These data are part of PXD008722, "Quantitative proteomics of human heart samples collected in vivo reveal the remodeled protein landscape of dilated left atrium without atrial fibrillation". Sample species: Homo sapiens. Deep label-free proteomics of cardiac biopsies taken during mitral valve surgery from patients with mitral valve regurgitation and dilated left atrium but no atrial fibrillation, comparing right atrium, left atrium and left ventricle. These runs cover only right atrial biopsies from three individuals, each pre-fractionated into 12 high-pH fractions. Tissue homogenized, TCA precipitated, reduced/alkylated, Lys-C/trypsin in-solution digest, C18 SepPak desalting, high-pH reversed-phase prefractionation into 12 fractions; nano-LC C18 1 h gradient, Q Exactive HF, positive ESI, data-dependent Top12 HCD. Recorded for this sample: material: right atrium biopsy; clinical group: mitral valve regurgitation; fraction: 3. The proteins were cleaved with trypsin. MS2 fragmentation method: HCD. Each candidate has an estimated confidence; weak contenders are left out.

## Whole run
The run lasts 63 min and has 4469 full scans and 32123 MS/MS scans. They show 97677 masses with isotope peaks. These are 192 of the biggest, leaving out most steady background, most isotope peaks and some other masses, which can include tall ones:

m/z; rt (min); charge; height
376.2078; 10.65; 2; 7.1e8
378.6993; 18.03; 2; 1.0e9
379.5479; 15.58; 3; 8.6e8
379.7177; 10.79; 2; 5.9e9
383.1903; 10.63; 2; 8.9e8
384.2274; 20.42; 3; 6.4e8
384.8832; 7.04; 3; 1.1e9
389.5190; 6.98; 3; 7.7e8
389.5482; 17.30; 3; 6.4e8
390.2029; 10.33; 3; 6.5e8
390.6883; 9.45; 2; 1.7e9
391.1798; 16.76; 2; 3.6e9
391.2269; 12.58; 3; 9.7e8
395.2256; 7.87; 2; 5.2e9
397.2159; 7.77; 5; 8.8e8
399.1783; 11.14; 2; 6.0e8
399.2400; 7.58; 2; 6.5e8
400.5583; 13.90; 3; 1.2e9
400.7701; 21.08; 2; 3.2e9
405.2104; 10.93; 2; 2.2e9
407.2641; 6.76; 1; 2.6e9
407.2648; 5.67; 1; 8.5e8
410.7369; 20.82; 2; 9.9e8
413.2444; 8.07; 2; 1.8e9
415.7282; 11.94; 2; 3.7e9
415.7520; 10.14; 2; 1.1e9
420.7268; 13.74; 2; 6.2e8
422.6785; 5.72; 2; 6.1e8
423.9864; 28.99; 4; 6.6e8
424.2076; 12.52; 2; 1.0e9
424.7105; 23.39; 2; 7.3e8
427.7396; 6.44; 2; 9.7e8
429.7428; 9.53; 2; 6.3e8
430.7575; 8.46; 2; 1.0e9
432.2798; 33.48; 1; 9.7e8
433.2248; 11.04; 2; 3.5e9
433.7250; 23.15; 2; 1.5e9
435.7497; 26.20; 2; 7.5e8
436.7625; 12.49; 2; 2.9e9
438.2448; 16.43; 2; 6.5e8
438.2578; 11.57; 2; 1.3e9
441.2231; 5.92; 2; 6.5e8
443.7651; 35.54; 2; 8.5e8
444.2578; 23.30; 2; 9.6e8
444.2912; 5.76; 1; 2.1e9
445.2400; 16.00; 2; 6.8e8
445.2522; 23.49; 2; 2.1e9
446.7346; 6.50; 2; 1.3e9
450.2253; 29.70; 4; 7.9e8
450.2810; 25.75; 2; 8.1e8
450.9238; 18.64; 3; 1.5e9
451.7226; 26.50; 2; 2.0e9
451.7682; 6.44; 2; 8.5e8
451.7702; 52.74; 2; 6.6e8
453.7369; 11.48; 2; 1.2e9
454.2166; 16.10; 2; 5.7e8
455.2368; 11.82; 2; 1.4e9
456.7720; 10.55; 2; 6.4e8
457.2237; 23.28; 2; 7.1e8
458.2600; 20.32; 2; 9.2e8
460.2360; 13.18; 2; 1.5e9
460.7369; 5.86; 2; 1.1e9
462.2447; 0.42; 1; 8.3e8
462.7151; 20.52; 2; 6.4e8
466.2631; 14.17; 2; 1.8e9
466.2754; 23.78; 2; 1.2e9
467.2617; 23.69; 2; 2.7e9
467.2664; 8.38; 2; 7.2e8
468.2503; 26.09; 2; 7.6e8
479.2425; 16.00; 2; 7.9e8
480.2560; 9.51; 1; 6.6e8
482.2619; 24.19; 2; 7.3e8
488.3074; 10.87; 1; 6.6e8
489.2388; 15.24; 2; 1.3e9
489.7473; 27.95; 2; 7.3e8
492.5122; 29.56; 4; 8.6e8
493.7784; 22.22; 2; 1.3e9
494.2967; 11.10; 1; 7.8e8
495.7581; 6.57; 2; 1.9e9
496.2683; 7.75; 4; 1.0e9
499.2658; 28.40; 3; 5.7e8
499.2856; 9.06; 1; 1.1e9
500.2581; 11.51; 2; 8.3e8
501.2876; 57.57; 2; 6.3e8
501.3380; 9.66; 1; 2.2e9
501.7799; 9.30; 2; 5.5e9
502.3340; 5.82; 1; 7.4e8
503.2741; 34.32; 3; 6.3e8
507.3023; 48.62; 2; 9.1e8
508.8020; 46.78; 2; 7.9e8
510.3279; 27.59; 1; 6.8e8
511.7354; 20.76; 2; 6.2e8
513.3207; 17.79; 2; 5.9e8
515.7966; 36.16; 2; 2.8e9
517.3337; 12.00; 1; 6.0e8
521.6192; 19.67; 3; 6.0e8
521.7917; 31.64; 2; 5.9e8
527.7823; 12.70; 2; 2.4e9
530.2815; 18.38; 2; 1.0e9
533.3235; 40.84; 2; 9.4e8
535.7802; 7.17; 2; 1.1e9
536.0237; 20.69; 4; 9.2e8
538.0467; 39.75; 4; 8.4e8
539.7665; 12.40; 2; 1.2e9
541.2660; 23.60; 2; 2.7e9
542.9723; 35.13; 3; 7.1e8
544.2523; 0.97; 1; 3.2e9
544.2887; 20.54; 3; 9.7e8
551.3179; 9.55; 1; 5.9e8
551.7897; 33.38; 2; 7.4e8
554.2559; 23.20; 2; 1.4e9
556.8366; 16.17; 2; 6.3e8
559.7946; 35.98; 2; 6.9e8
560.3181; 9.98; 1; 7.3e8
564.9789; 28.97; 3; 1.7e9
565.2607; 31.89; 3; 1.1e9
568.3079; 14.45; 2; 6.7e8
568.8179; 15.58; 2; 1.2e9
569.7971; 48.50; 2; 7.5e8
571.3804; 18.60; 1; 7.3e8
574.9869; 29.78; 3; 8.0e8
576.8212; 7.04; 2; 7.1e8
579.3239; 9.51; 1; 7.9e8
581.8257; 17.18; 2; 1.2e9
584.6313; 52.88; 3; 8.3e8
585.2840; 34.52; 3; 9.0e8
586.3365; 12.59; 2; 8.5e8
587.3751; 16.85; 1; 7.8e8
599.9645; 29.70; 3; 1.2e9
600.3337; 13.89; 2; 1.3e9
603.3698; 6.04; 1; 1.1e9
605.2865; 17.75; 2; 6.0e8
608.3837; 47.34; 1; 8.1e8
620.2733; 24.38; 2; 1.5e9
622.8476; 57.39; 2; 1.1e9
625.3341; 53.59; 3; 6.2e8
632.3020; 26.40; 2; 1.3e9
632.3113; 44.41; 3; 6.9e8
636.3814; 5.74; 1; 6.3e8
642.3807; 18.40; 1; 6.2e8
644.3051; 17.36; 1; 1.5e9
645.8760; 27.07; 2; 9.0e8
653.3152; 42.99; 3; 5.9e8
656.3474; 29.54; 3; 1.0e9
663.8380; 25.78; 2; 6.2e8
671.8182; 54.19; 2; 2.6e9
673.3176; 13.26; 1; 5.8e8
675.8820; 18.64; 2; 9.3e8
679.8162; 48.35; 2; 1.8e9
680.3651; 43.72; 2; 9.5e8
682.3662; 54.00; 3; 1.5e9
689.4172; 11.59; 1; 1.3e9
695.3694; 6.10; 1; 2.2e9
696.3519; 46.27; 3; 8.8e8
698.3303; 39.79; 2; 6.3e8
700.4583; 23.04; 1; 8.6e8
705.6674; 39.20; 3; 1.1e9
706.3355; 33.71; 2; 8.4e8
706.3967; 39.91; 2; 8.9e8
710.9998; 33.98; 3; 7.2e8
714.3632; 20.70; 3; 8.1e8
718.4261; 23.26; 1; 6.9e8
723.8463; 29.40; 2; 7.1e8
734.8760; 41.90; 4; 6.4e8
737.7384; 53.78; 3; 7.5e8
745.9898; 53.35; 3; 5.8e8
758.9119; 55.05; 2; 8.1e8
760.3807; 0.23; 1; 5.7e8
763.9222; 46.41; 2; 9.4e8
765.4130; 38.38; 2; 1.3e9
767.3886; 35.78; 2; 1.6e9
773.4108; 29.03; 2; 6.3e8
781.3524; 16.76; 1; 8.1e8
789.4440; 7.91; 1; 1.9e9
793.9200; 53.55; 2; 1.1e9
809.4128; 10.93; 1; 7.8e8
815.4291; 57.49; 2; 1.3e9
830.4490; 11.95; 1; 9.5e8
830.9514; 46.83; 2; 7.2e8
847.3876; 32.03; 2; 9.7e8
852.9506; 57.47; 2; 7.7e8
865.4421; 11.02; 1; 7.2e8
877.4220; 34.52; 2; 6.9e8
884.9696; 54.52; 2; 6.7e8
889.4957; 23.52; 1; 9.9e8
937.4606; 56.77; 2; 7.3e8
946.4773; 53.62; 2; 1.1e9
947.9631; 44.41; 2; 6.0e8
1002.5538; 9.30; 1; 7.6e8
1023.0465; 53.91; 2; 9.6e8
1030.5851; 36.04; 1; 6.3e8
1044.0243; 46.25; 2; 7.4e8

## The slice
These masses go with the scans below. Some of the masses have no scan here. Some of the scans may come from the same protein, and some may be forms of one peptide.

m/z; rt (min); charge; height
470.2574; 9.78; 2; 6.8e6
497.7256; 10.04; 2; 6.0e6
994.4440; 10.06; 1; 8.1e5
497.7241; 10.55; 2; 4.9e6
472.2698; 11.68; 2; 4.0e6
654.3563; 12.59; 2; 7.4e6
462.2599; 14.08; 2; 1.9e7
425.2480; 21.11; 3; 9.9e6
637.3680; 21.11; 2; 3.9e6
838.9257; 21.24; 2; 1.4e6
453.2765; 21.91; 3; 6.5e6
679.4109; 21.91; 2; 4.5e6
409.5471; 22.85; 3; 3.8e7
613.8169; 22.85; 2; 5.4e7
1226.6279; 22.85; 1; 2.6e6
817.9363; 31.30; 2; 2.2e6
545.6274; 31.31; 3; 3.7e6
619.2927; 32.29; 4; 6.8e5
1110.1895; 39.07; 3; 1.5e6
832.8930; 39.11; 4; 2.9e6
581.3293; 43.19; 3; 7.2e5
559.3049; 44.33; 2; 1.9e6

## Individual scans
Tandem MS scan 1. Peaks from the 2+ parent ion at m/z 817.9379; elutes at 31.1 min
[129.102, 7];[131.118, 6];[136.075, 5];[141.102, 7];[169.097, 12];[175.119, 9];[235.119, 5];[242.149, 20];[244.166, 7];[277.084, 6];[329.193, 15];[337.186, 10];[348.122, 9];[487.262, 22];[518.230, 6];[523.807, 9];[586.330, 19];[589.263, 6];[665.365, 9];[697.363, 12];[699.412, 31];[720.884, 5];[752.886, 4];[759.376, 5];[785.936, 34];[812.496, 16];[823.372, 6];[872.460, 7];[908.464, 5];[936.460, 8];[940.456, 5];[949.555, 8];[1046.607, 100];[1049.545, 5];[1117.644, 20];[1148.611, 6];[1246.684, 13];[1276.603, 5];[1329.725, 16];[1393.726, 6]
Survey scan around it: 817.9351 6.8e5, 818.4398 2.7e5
Marked peaks:
  175.119 y1 +R
  329.193 y3 +PG
  487.262 y5 +GT
  586.330 y6 +V
  699.412 y7 +I
  812.496 y8 +I
  949.555 y9 +H
  1046.607 y10 +P
  523.807 y10(2+)
  1117.644 y11 +A
  1246.684 y12 +E
  1393.726 y13 +M(+15.99)
  697.363 y13(2+)
  242.149 b2 +LQ
  518.230 b4 +M(+15.99)E
  589.263 b5 +A
  823.372 b7 +PH
  936.460 b8 +I
  1049.545 b9 +I
  1148.611 b10 +V
  1329.725 y13-CH4SO
  665.365 y13-CH4SO(2+)
  752.886 y14-NH3(2+)
  759.376 b7-CH4SO
  872.460 b8-CH4SO
  908.464 a8
  785.936 precursor-CH4SO(2+)
  141.102 int(AP-CO)
  169.097 int(AP)
  235.119 int(PH)
  277.084 int(M(+15.99)E)
  348.122 int(M(+15.99)EA)
ID: LQM(+15.99)EAPHIIVGTPGR
Match confidence: high, 99%
Protein: Eukaryotic initiation factor 4A-I (EIF4A1, P60842)

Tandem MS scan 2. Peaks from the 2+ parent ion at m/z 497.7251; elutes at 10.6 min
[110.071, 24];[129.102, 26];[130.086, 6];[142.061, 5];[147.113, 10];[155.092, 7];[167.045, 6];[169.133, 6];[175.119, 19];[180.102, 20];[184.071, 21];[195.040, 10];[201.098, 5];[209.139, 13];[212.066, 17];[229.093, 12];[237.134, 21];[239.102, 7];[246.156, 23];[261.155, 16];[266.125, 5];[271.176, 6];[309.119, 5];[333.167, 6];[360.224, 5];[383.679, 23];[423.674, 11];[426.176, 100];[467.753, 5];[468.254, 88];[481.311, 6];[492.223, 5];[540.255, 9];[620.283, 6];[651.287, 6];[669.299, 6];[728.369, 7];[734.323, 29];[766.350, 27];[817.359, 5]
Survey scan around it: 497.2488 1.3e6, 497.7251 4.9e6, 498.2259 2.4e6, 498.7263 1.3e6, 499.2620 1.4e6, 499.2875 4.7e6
Marked peaks:
  175.119 y1 +R
  246.156 y2 +A
  492.223 y4 +MN(+0.98)
  620.283 y5 +Q
  734.323 y6 +N
  817.359 y7-CH4SO
ID: LM(+15.99)NQMN(+0.98)AR
Match confidence: fairly high, 85%
Protein: Hydroxysteroid dehydrogenase-like protein 2 (HSDL2, Q6YN16)

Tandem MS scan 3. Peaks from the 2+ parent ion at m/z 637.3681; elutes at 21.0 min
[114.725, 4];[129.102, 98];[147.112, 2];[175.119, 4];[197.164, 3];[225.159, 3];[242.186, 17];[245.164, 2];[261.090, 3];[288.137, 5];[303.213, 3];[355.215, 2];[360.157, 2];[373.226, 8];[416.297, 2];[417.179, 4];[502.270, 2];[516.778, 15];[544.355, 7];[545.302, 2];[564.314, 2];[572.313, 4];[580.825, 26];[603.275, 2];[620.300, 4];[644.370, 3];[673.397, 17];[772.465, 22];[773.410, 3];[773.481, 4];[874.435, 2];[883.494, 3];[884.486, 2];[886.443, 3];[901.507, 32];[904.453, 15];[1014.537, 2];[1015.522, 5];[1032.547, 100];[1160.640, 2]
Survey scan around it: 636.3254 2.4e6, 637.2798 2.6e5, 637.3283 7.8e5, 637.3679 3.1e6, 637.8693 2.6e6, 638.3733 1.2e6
Marked peaks:
  147.112 y1 +K
  303.213 y2 +R
  416.297 y3 +L
  544.355 y4 +Q
  673.397 y5 +E
  772.465 y6 +V
  901.507 y7 +E
  1032.547 y8 +M
  516.778 y8(2+)
  1160.640 y9 +K
  580.825 y9(2+)
  242.186 b2 +LK
  373.226 b3 +M
  502.270 b4 +E
  564.314 b9(2+)
  129.102 y1-H2O
  883.494 y7-H2O
  884.486 y7-NH3
  1014.537 y8-H2O
  1015.522 y8-NH3
  572.313 y9-NH3(2+)
  225.159 b2-NH3
  355.215 b3-H2O
  261.090 int(ME)
  360.157 int(MEV)
ID: LKMEVEQLRK
Match confidence: high, 99%
Protein: Guanine nucleotide-binding protein G(I)/G(S)/G(O) subunit gamma-11 (GNG11, P61952)

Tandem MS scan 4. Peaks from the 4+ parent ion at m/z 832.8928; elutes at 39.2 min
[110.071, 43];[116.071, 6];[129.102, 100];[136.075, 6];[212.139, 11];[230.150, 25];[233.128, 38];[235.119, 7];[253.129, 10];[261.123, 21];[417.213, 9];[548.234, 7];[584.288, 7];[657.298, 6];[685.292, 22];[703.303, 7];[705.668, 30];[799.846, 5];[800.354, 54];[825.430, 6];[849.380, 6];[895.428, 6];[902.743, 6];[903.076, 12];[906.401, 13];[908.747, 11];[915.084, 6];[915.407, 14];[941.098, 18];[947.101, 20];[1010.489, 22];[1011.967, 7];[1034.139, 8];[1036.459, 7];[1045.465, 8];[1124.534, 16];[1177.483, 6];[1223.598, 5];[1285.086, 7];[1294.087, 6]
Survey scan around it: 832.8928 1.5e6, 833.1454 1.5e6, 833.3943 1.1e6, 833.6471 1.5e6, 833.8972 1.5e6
Marked peaks:
  116.071 y1 +P
  253.129 y2 +H
  703.303 y6
  800.354 y7 +P
  1010.489 y9 +PL
  1124.534 y10 +N
  1223.598 y11 +V
  947.101 y25(3+)
  230.150 b2 +TK
  235.119 y2-H2O
  685.292 y6-H2O
  895.428 y8-H2O
  212.139 b2-H2O
  233.128 int(PY-CO)
  261.123 int(PY)
  548.234 int(PTGYE)
  110.071 H immonium
  136.075 Y immonium
ID: TKPYPW(+15.99)GDGNHTLFHNSHVNPLPTGYEHP
Match confidence: very low, 25%
Protein: Cytochrome c oxidase subunit 6A2, mitochondrial (COX6A2, Q02221), if the peptide is right

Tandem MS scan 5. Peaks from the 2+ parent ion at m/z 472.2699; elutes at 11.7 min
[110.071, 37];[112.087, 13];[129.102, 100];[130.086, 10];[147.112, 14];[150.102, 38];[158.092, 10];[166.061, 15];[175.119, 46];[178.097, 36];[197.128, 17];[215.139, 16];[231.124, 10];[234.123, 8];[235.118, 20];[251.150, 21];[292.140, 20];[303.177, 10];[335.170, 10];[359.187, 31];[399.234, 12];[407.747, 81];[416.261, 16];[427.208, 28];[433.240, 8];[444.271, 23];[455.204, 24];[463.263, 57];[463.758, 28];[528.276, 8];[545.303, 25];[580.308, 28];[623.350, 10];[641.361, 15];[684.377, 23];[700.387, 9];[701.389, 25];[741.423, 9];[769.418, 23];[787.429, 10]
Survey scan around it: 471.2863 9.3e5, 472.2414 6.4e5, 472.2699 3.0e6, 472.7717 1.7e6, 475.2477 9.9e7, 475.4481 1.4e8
Marked peaks:
  175.119 y1 +R
  303.177 y2 +Q
  416.261 y3 +L
  545.303 y4 +E
  407.747 y6(2+) +LR
  399.234 b3 +ELR
  528.276 b4 +E
  641.361 b5 +L
  769.418 b6 +Q
  158.092 y1-NH3
  684.377 y5-NH3
  623.350 b5-H2O
  215.139 a2
  741.423 a6
  463.263 precursor-H2O(2+)
  463.758 precursor-NH3(2+)
  112.087 R-NH3 immonium
ID: ELRELQR
Match confidence: fairly high, 85%

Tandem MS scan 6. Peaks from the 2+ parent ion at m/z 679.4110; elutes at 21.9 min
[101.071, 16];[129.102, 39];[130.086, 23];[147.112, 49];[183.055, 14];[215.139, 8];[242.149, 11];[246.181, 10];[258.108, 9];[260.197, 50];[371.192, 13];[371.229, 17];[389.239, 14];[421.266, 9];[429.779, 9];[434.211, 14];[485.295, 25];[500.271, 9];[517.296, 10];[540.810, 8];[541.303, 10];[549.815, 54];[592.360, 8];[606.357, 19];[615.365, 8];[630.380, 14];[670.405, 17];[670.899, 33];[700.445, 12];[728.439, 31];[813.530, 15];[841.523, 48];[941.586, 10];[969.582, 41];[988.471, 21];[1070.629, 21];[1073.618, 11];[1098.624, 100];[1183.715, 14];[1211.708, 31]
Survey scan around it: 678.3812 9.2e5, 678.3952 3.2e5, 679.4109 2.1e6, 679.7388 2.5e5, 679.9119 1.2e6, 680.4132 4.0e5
Marked peaks:
  147.112 y1 +K
  260.197 y2 +L
  389.239 y3 +E
  517.296 y4 +Q
  630.380 y5 +L
  1073.618 y10
  615.365 y11(2+) +R
  728.439 b7
  841.523 b8 +L
  421.266 b8(2+)
  969.582 b9 +Q
  485.295 b9(2+)
  1098.624 b10 +E
  549.815 b10(2+)
  1211.708 b11 +L
  606.357 b11(2+)
  129.102 y1-H2O
  130.086 y1-NH3
  371.229 y3-H2O
  500.271 y4-NH3
  540.810 b10-H2O(2+)
  541.303 b10-NH3(2+)
  700.445 a7
  813.530 a8
  941.586 a9
  1070.629 a10
  1183.715 a11
  670.405 precursor-H2O(2+)
  670.899 precursor-NH3(2+)
  242.149 int(LQ)
  258.108 int(QE)
  371.192 int(LQE)
  101.071 Q immonium
ID: KRAATTVLQELK
Match confidence: high, 99%
Protein: Double-stranded RNA-binding protein Staufen homolog 2 (STAU2, Q9NUL3)

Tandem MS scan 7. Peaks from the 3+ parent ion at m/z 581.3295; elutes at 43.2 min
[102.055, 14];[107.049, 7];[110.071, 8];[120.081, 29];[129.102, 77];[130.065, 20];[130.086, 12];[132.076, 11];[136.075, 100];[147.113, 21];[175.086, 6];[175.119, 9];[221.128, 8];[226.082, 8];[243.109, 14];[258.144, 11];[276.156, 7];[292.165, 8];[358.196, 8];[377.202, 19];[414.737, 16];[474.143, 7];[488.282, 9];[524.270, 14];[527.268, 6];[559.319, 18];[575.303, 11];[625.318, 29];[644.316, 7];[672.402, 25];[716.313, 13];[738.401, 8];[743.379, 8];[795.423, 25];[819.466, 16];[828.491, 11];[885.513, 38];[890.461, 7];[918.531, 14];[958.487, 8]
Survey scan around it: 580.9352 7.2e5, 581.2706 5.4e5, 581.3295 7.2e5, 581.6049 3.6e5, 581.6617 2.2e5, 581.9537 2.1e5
Marked peaks:
  175.119 y1 +R
  488.282 y4 +LAE
  559.319 y5 +A
  672.402 y6 +L
  828.491 y8 +GV
  885.513 y9 +G
  743.379 b8
  102.055 E immonium
ID: GRDKGSAALGGVLALAER at M+1
Match confidence: fairly high, 90%
Protein: Mitotic-spindle organizing protein 2A (MZT2A, Q6P582)

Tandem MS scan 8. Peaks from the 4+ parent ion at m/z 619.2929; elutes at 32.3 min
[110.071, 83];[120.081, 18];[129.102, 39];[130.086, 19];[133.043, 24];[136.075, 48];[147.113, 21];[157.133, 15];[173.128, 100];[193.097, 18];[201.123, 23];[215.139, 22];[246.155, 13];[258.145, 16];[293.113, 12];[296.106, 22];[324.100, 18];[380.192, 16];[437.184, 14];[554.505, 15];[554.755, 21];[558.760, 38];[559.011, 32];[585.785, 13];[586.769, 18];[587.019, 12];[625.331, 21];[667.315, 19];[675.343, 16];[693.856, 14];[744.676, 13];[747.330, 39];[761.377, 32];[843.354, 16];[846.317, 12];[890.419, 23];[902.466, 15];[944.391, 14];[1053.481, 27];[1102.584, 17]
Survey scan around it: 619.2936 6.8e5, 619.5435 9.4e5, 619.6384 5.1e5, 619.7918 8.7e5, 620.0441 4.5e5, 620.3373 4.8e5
Marked peaks:
  147.113 y1 +K
  675.343 y5
  902.466 y7 +NL
  1102.584 y9 +TV
  625.331 y10(2+) +F
  693.856 y11(2+) +H
  744.676 y18(3+)
  558.760 y18(4+)
  380.192 b3 +IEH
  843.354 b7
  129.102 y1-H2O
  130.086 y1-NH3
  258.145 y2-H2O
  215.139 a2
  110.071 H immonium
  120.081 F immonium
  136.075 Y immonium
  559.011 y18(4+) M+1
ID: IEHGYENMNHFTVNLNREEK
Match confidence: fairly high, 90%
Protein: Tripartite motif-containing protein 55 (TRIM55, Q9BYV6)

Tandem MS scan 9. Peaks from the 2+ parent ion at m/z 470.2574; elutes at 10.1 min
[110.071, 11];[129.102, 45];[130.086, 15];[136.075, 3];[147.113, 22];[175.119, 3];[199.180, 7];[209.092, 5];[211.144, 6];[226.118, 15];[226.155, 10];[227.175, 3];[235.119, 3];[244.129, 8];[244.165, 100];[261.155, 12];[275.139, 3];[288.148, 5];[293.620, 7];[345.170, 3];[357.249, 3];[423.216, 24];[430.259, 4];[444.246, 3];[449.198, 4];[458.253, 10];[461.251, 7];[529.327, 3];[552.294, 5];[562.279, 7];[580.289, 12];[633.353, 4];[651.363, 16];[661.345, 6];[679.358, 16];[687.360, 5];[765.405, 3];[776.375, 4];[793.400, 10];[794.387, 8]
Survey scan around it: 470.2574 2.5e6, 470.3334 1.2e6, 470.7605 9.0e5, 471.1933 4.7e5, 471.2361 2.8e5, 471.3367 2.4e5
Marked peaks:
  147.113 y1 +K
  261.155 y2 +N
  580.289 b4
  679.358 b5 +V
  793.400 b6 +N
  129.102 y1-H2O
  130.086 y1-NH3
  244.129 y2-NH3
  449.198 b3-H2O
  562.279 b4-H2O
  661.345 b5-H2O
  776.375 b6-NH3
  552.294 a4
  651.363 a5
  765.405 a6
  461.251 precursor-H2O(2+)
  136.075 Y immonium
ID: RM(+15.99)YIVNK
Match confidence: high, 98%
Protein: Microfibrillar-associated protein 5 (MFAP5, Q13361)

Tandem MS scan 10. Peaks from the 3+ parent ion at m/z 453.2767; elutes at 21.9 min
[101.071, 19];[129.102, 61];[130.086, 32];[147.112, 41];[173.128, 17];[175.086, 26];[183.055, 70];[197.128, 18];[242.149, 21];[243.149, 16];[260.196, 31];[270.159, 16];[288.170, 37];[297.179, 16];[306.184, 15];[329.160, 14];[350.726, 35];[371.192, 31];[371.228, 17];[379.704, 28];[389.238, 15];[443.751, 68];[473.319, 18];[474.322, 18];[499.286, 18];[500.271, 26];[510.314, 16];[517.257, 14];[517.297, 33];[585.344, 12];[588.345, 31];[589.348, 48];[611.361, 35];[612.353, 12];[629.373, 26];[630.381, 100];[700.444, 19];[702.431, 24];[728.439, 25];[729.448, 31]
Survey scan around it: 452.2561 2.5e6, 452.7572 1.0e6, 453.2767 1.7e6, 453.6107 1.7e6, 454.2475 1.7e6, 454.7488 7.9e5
The same neutral mass as scan 6, in a different charge state and at about the same time. Shared peaks include that scan's b7, y1, y2, y3, y4 and y5.
Marked peaks:
  147.112 y1 +K
  260.196 y2 +L
  389.238 y3 +E
  517.297 y4 +Q
  630.381 y5 +L
  729.448 y6 +V
  629.373 b6
  728.439 b7 +V
  129.102 y1-H2O
  130.086 y1-NH3
  371.228 y3-H2O
  499.286 y4-H2O
  500.271 y4-NH3
  510.314 b5-H2O
  611.361 b6-H2O
  306.184 b6-H2O(2+)
  700.444 a7
  242.149 int(LQ)
  371.192 int(LQE)
  101.071 Q immonium
ID: KRAATTVLQELK
Match confidence: high, 99%
Protein: Double-stranded RNA-binding protein Staufen homolog 2 (STAU2, Q9NUL3)

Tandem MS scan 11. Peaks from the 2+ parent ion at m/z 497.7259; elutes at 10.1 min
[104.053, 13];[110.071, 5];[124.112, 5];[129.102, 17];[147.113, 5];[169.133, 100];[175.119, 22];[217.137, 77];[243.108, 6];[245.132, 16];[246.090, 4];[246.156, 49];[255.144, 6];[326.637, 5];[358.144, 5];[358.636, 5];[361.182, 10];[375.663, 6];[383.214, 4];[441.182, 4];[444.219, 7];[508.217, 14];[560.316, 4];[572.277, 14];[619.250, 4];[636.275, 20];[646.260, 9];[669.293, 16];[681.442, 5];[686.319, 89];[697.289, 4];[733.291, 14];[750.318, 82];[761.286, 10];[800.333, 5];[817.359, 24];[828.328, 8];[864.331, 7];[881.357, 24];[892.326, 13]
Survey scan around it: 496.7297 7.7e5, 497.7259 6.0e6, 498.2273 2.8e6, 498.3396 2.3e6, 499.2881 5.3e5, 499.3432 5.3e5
Marked peaks:
  175.119 y1 +R
  246.156 y2 +A
  361.182 y3 +N(+0.98)
  508.217 y4 +M(+15.99)
  636.275 y5 +Q
  750.318 y6 +N
  375.663 y6(2+)
  881.357 y7 +M
  441.182 y7(2+)
  245.132 b2 +LM
  444.219 y4-CH4SO
  572.277 y5-CH4SO
  619.250 y5-NH3
  686.319 y6-CH4SO
  733.291 y6-NH3
  817.359 y7-CH4SO
  864.331 y7-NH3
  217.137 a2
  243.108 int(NQ)
  246.090 int(MN)
  104.053 M immonium
ID: LMNQM(+15.99)N(+0.98)AR
Match confidence: high, 99%
Protein: Hydroxysteroid dehydrogenase-like protein 2 (HSDL2, Q6YN16)

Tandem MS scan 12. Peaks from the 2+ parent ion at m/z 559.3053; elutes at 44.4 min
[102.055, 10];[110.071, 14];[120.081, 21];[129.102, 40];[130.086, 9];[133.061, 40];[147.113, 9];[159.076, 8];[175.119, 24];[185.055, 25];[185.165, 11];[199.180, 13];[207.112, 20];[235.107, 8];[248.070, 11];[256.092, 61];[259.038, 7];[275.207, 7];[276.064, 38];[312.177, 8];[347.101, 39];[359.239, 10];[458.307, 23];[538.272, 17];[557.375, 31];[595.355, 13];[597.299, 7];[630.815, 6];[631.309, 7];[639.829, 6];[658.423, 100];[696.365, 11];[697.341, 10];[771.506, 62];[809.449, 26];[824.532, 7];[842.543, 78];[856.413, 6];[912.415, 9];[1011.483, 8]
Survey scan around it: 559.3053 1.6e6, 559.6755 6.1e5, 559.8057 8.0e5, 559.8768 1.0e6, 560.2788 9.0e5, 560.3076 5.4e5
Marked peaks:
  175.119 y1 +R
  359.239 y3 +AL
  458.307 y4 +V
  557.375 y5 +V
  658.423 y6 +T
  771.506 y7 +L
  842.543 y8 +A
  276.064 b2 +DC(+57.02)
  347.101 b3 +A
  824.532 y8-H2O
  248.070 a2
ID: DC(+57.02)ALTVVALR
Match confidence: high, 99%
Protein: Deubiquitinase OTUD6B (OTUD6B, Q8N6M0)

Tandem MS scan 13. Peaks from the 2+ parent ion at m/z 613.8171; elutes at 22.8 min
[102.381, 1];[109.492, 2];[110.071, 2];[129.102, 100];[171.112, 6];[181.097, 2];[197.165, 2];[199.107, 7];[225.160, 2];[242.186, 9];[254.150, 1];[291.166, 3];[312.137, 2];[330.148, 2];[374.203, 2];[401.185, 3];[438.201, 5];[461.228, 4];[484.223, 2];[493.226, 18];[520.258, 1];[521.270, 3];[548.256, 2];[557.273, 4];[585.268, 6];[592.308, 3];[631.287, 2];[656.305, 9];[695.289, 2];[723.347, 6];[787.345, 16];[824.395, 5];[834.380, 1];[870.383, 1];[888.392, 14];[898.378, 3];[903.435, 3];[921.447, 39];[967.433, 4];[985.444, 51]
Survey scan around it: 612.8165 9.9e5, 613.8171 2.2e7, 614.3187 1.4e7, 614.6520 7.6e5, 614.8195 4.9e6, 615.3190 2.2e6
Marked peaks:
  291.166 y3 +SGK
  438.201 y4 +M(+15.99)
  585.268 y5 +F
  656.305 y6 +A
  787.345 y7 +M
  888.392 y8 +T
  985.444 y9 +P
  493.226 y9(2+)
  557.273 y10(2+) +K
  242.186 b2 +LK
  129.102 y1-H2O
  374.203 y4-CH4SO
  521.270 y5-CH4SO
  592.308 y6-CH4SO
  723.347 y7-CH4SO
  824.395 y8-CH4SO
  870.383 y8-H2O
  921.447 y9-CH4SO
  967.433 y9-H2O
  461.228 y9-CH4SO(2+)
  484.223 y9-H2O(2+)
  225.160 b2-NH3
  171.112 int(PT-CO)
  181.097 int(PT-H2O)
  199.107 int(PT)
  312.137 int(PTM-H2O)
  330.148 int(PTM)
  401.185 int(PTMA)
  548.256 int(PTMAF)
  695.289 int(PTMAFM(+15.99))
ID: LKPTMAFM(+15.99)SGK
Match confidence: high, 99%
Protein: Hydroxysteroid dehydrogenase-like protein 2 (HSDL2, Q6YN16)

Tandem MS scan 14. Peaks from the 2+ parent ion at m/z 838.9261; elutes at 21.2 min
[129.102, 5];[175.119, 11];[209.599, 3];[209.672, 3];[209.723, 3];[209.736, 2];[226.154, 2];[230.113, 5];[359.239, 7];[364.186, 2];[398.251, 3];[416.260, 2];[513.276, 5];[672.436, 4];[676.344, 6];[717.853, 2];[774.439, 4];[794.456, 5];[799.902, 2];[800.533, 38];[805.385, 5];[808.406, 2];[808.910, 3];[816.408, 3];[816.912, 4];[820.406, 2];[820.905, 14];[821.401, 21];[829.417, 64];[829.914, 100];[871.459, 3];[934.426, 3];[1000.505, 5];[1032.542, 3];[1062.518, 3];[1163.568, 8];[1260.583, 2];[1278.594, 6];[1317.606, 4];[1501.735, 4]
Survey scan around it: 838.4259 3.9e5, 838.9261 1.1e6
Marked peaks:
  175.119 y1 +R
  359.239 y3 +LA
  676.344 y6 +MGE
  805.385 y7 +E
  934.426 y8 +E
  1062.518 y9 +K
  1163.568 y10 +T
  1278.594 y11 +D
  717.853 y12(2+) +R
  398.251 b3 +QLR
  513.276 b4 +D
  871.459 b7 +TKE
  1000.505 b8 +E
  1317.606 b11 +MGE
  1501.735 b13 +LA
  1260.583 y11-H2O
  829.417 precursor-H2O(2+)
  829.914 precursor-NH3(2+)
ID: QLRDTKEEMGELAR at M+1
Match confidence: high, 99%
Protein: Unconventional myosin-XVIIIa (MYO18A, Q92614)

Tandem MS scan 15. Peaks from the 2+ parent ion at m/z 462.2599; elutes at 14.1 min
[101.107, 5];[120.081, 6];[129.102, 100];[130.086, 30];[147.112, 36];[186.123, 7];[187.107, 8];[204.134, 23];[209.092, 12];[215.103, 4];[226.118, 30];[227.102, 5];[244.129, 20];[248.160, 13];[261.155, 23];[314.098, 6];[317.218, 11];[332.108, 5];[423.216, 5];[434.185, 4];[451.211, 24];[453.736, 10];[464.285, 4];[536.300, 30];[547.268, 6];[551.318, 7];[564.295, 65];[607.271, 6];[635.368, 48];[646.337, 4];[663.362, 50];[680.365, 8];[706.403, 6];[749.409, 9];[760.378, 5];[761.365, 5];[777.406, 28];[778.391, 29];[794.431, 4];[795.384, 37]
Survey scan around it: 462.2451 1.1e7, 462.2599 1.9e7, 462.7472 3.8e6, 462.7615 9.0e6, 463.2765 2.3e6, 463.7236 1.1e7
Against scan 9, this peptide measures about 16.00 Da lighter. The peaks in common include that scan's y1 and y2. Moved by the same mass: scan 9's b4 to 564.295, b5 to 663.362, b6 to 777.406.
Marked peaks:
  147.112 y1 +K
  261.155 y2 +N
  451.211 b3 +RMY
  564.295 b4 +I
  663.362 b5 +V
  777.406 b6 +N
  129.102 y1-H2O
  130.086 y1-NH3
  244.129 y2-NH3
  434.185 b3-NH3
  547.268 b4-NH3
  646.337 b5-NH3
  760.378 b6-NH3
  423.216 a3
  536.300 a4
  635.368 a5
  749.409 a6
  101.107 K immonium
ID: RMYIVNK
Match confidence: high, 99%
Protein: Microfibrillar-associated protein 5 (MFAP5, Q13361)

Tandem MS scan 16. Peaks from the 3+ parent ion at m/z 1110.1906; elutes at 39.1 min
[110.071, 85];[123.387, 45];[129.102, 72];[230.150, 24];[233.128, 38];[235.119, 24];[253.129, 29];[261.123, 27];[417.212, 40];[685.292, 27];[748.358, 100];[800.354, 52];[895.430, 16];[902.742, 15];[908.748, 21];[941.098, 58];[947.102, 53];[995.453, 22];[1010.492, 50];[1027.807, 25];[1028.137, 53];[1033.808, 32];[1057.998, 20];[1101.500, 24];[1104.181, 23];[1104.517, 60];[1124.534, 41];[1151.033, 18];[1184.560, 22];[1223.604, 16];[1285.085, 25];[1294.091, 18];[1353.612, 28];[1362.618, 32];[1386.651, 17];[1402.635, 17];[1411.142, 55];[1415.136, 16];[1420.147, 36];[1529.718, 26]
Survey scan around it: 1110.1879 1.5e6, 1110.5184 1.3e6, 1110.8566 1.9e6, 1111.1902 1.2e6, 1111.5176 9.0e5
Marked peaks:
  253.129 y2 +HP
  800.354 y7
  1010.492 y9 +PL
  1124.534 y10 +N
  1223.604 y11 +V
  1184.560 y21(2+)
  1420.147 y25(2+)
  1033.808 y27(3+) +PY
  230.150 b2 +TK
  235.119 y2-H2O
  685.292 y6-H2O
  895.430 y8-H2O
  1362.618 y24-H2O(2+)
  1411.142 y25-H2O(2+)
  1151.033 b20-H2O(2+)
  1529.718 b27-H2O(2+)
  1104.181 precursor-H2O(3+)
  1104.517 precursor-NH3(3+)
  233.128 int(PY-CO)
  261.123 int(PY)
  110.071 H immonium
ID: TKPYPW(+15.99)GDGNHTLFHNSHVNPLPTGYEHP
Match confidence: very low, 30%
Protein: Cytochrome c oxidase subunit 6A2, mitochondrial (COX6A2, Q02221), if the peptide is right

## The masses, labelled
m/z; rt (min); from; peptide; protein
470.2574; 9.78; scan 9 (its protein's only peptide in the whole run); RM(+15.99)YIVNK; MFAP5 (rests on one peptide)
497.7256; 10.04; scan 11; LMNQM(+15.99)N(+0.98)AR; HSDL2
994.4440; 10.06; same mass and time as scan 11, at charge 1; LMNQM(+15.99)N(+0.98)AR; HSDL2
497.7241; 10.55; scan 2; LM(+15.99)NQMN(+0.98)AR; HSDL2
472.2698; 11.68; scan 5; ELRELQR; -
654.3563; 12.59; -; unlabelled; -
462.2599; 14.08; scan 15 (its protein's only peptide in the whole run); RMYIVNK; MFAP5 (rests on one peptide)
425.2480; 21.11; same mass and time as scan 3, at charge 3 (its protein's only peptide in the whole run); LKMEVEQLRK; GNG11 (rests on one peptide)
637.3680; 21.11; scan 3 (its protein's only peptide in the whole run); LKMEVEQLRK; GNG11 (rests on one peptide)
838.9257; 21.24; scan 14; QLRDTKEEMGELAR at M+1; MYO18A
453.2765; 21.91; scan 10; KRAATTVLQELK; STAU2
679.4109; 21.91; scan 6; KRAATTVLQELK; STAU2
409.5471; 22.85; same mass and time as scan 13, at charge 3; LKPTMAFM(+15.99)SGK; HSDL2
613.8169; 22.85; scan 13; LKPTMAFM(+15.99)SGK; HSDL2
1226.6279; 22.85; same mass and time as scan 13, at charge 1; LKPTMAFM(+15.99)SGK; HSDL2
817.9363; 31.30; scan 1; LQM(+15.99)EAPHIIVGTPGR; EIF4A1
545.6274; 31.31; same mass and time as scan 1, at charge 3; LQM(+15.99)EAPHIIVGTPGR; EIF4A1
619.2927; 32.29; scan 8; IEHGYENMNHFTVNLNREEK; TRIM55
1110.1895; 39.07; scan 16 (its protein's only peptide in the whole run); TKPYPW(+15.99)GDGNHTLFHNSHVNPLPTGYEHP (only a guess); COX6A2, if the peptide is right (rests on one peptide)
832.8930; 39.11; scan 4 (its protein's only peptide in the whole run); TKPYPW(+15.99)GDGNHTLFHNSHVNPLPTGYEHP (only a guess); COX6A2, if the peptide is right (rests on one peptide)
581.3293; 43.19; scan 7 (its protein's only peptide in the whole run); GRDKGSAALGGVLALAER at M+1; MZT2A (rests on one peptide)
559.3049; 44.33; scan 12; DC(+57.02)ALTVVALR; OTUD6B

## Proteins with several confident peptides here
- Scans 2, 11 and 13: 2 peptides of Hydroxysteroid dehydrogenase-like protein 2 (HSDL2, Q6YN16). These scans cover residues 384-394 and 410-417 of its 418 residues.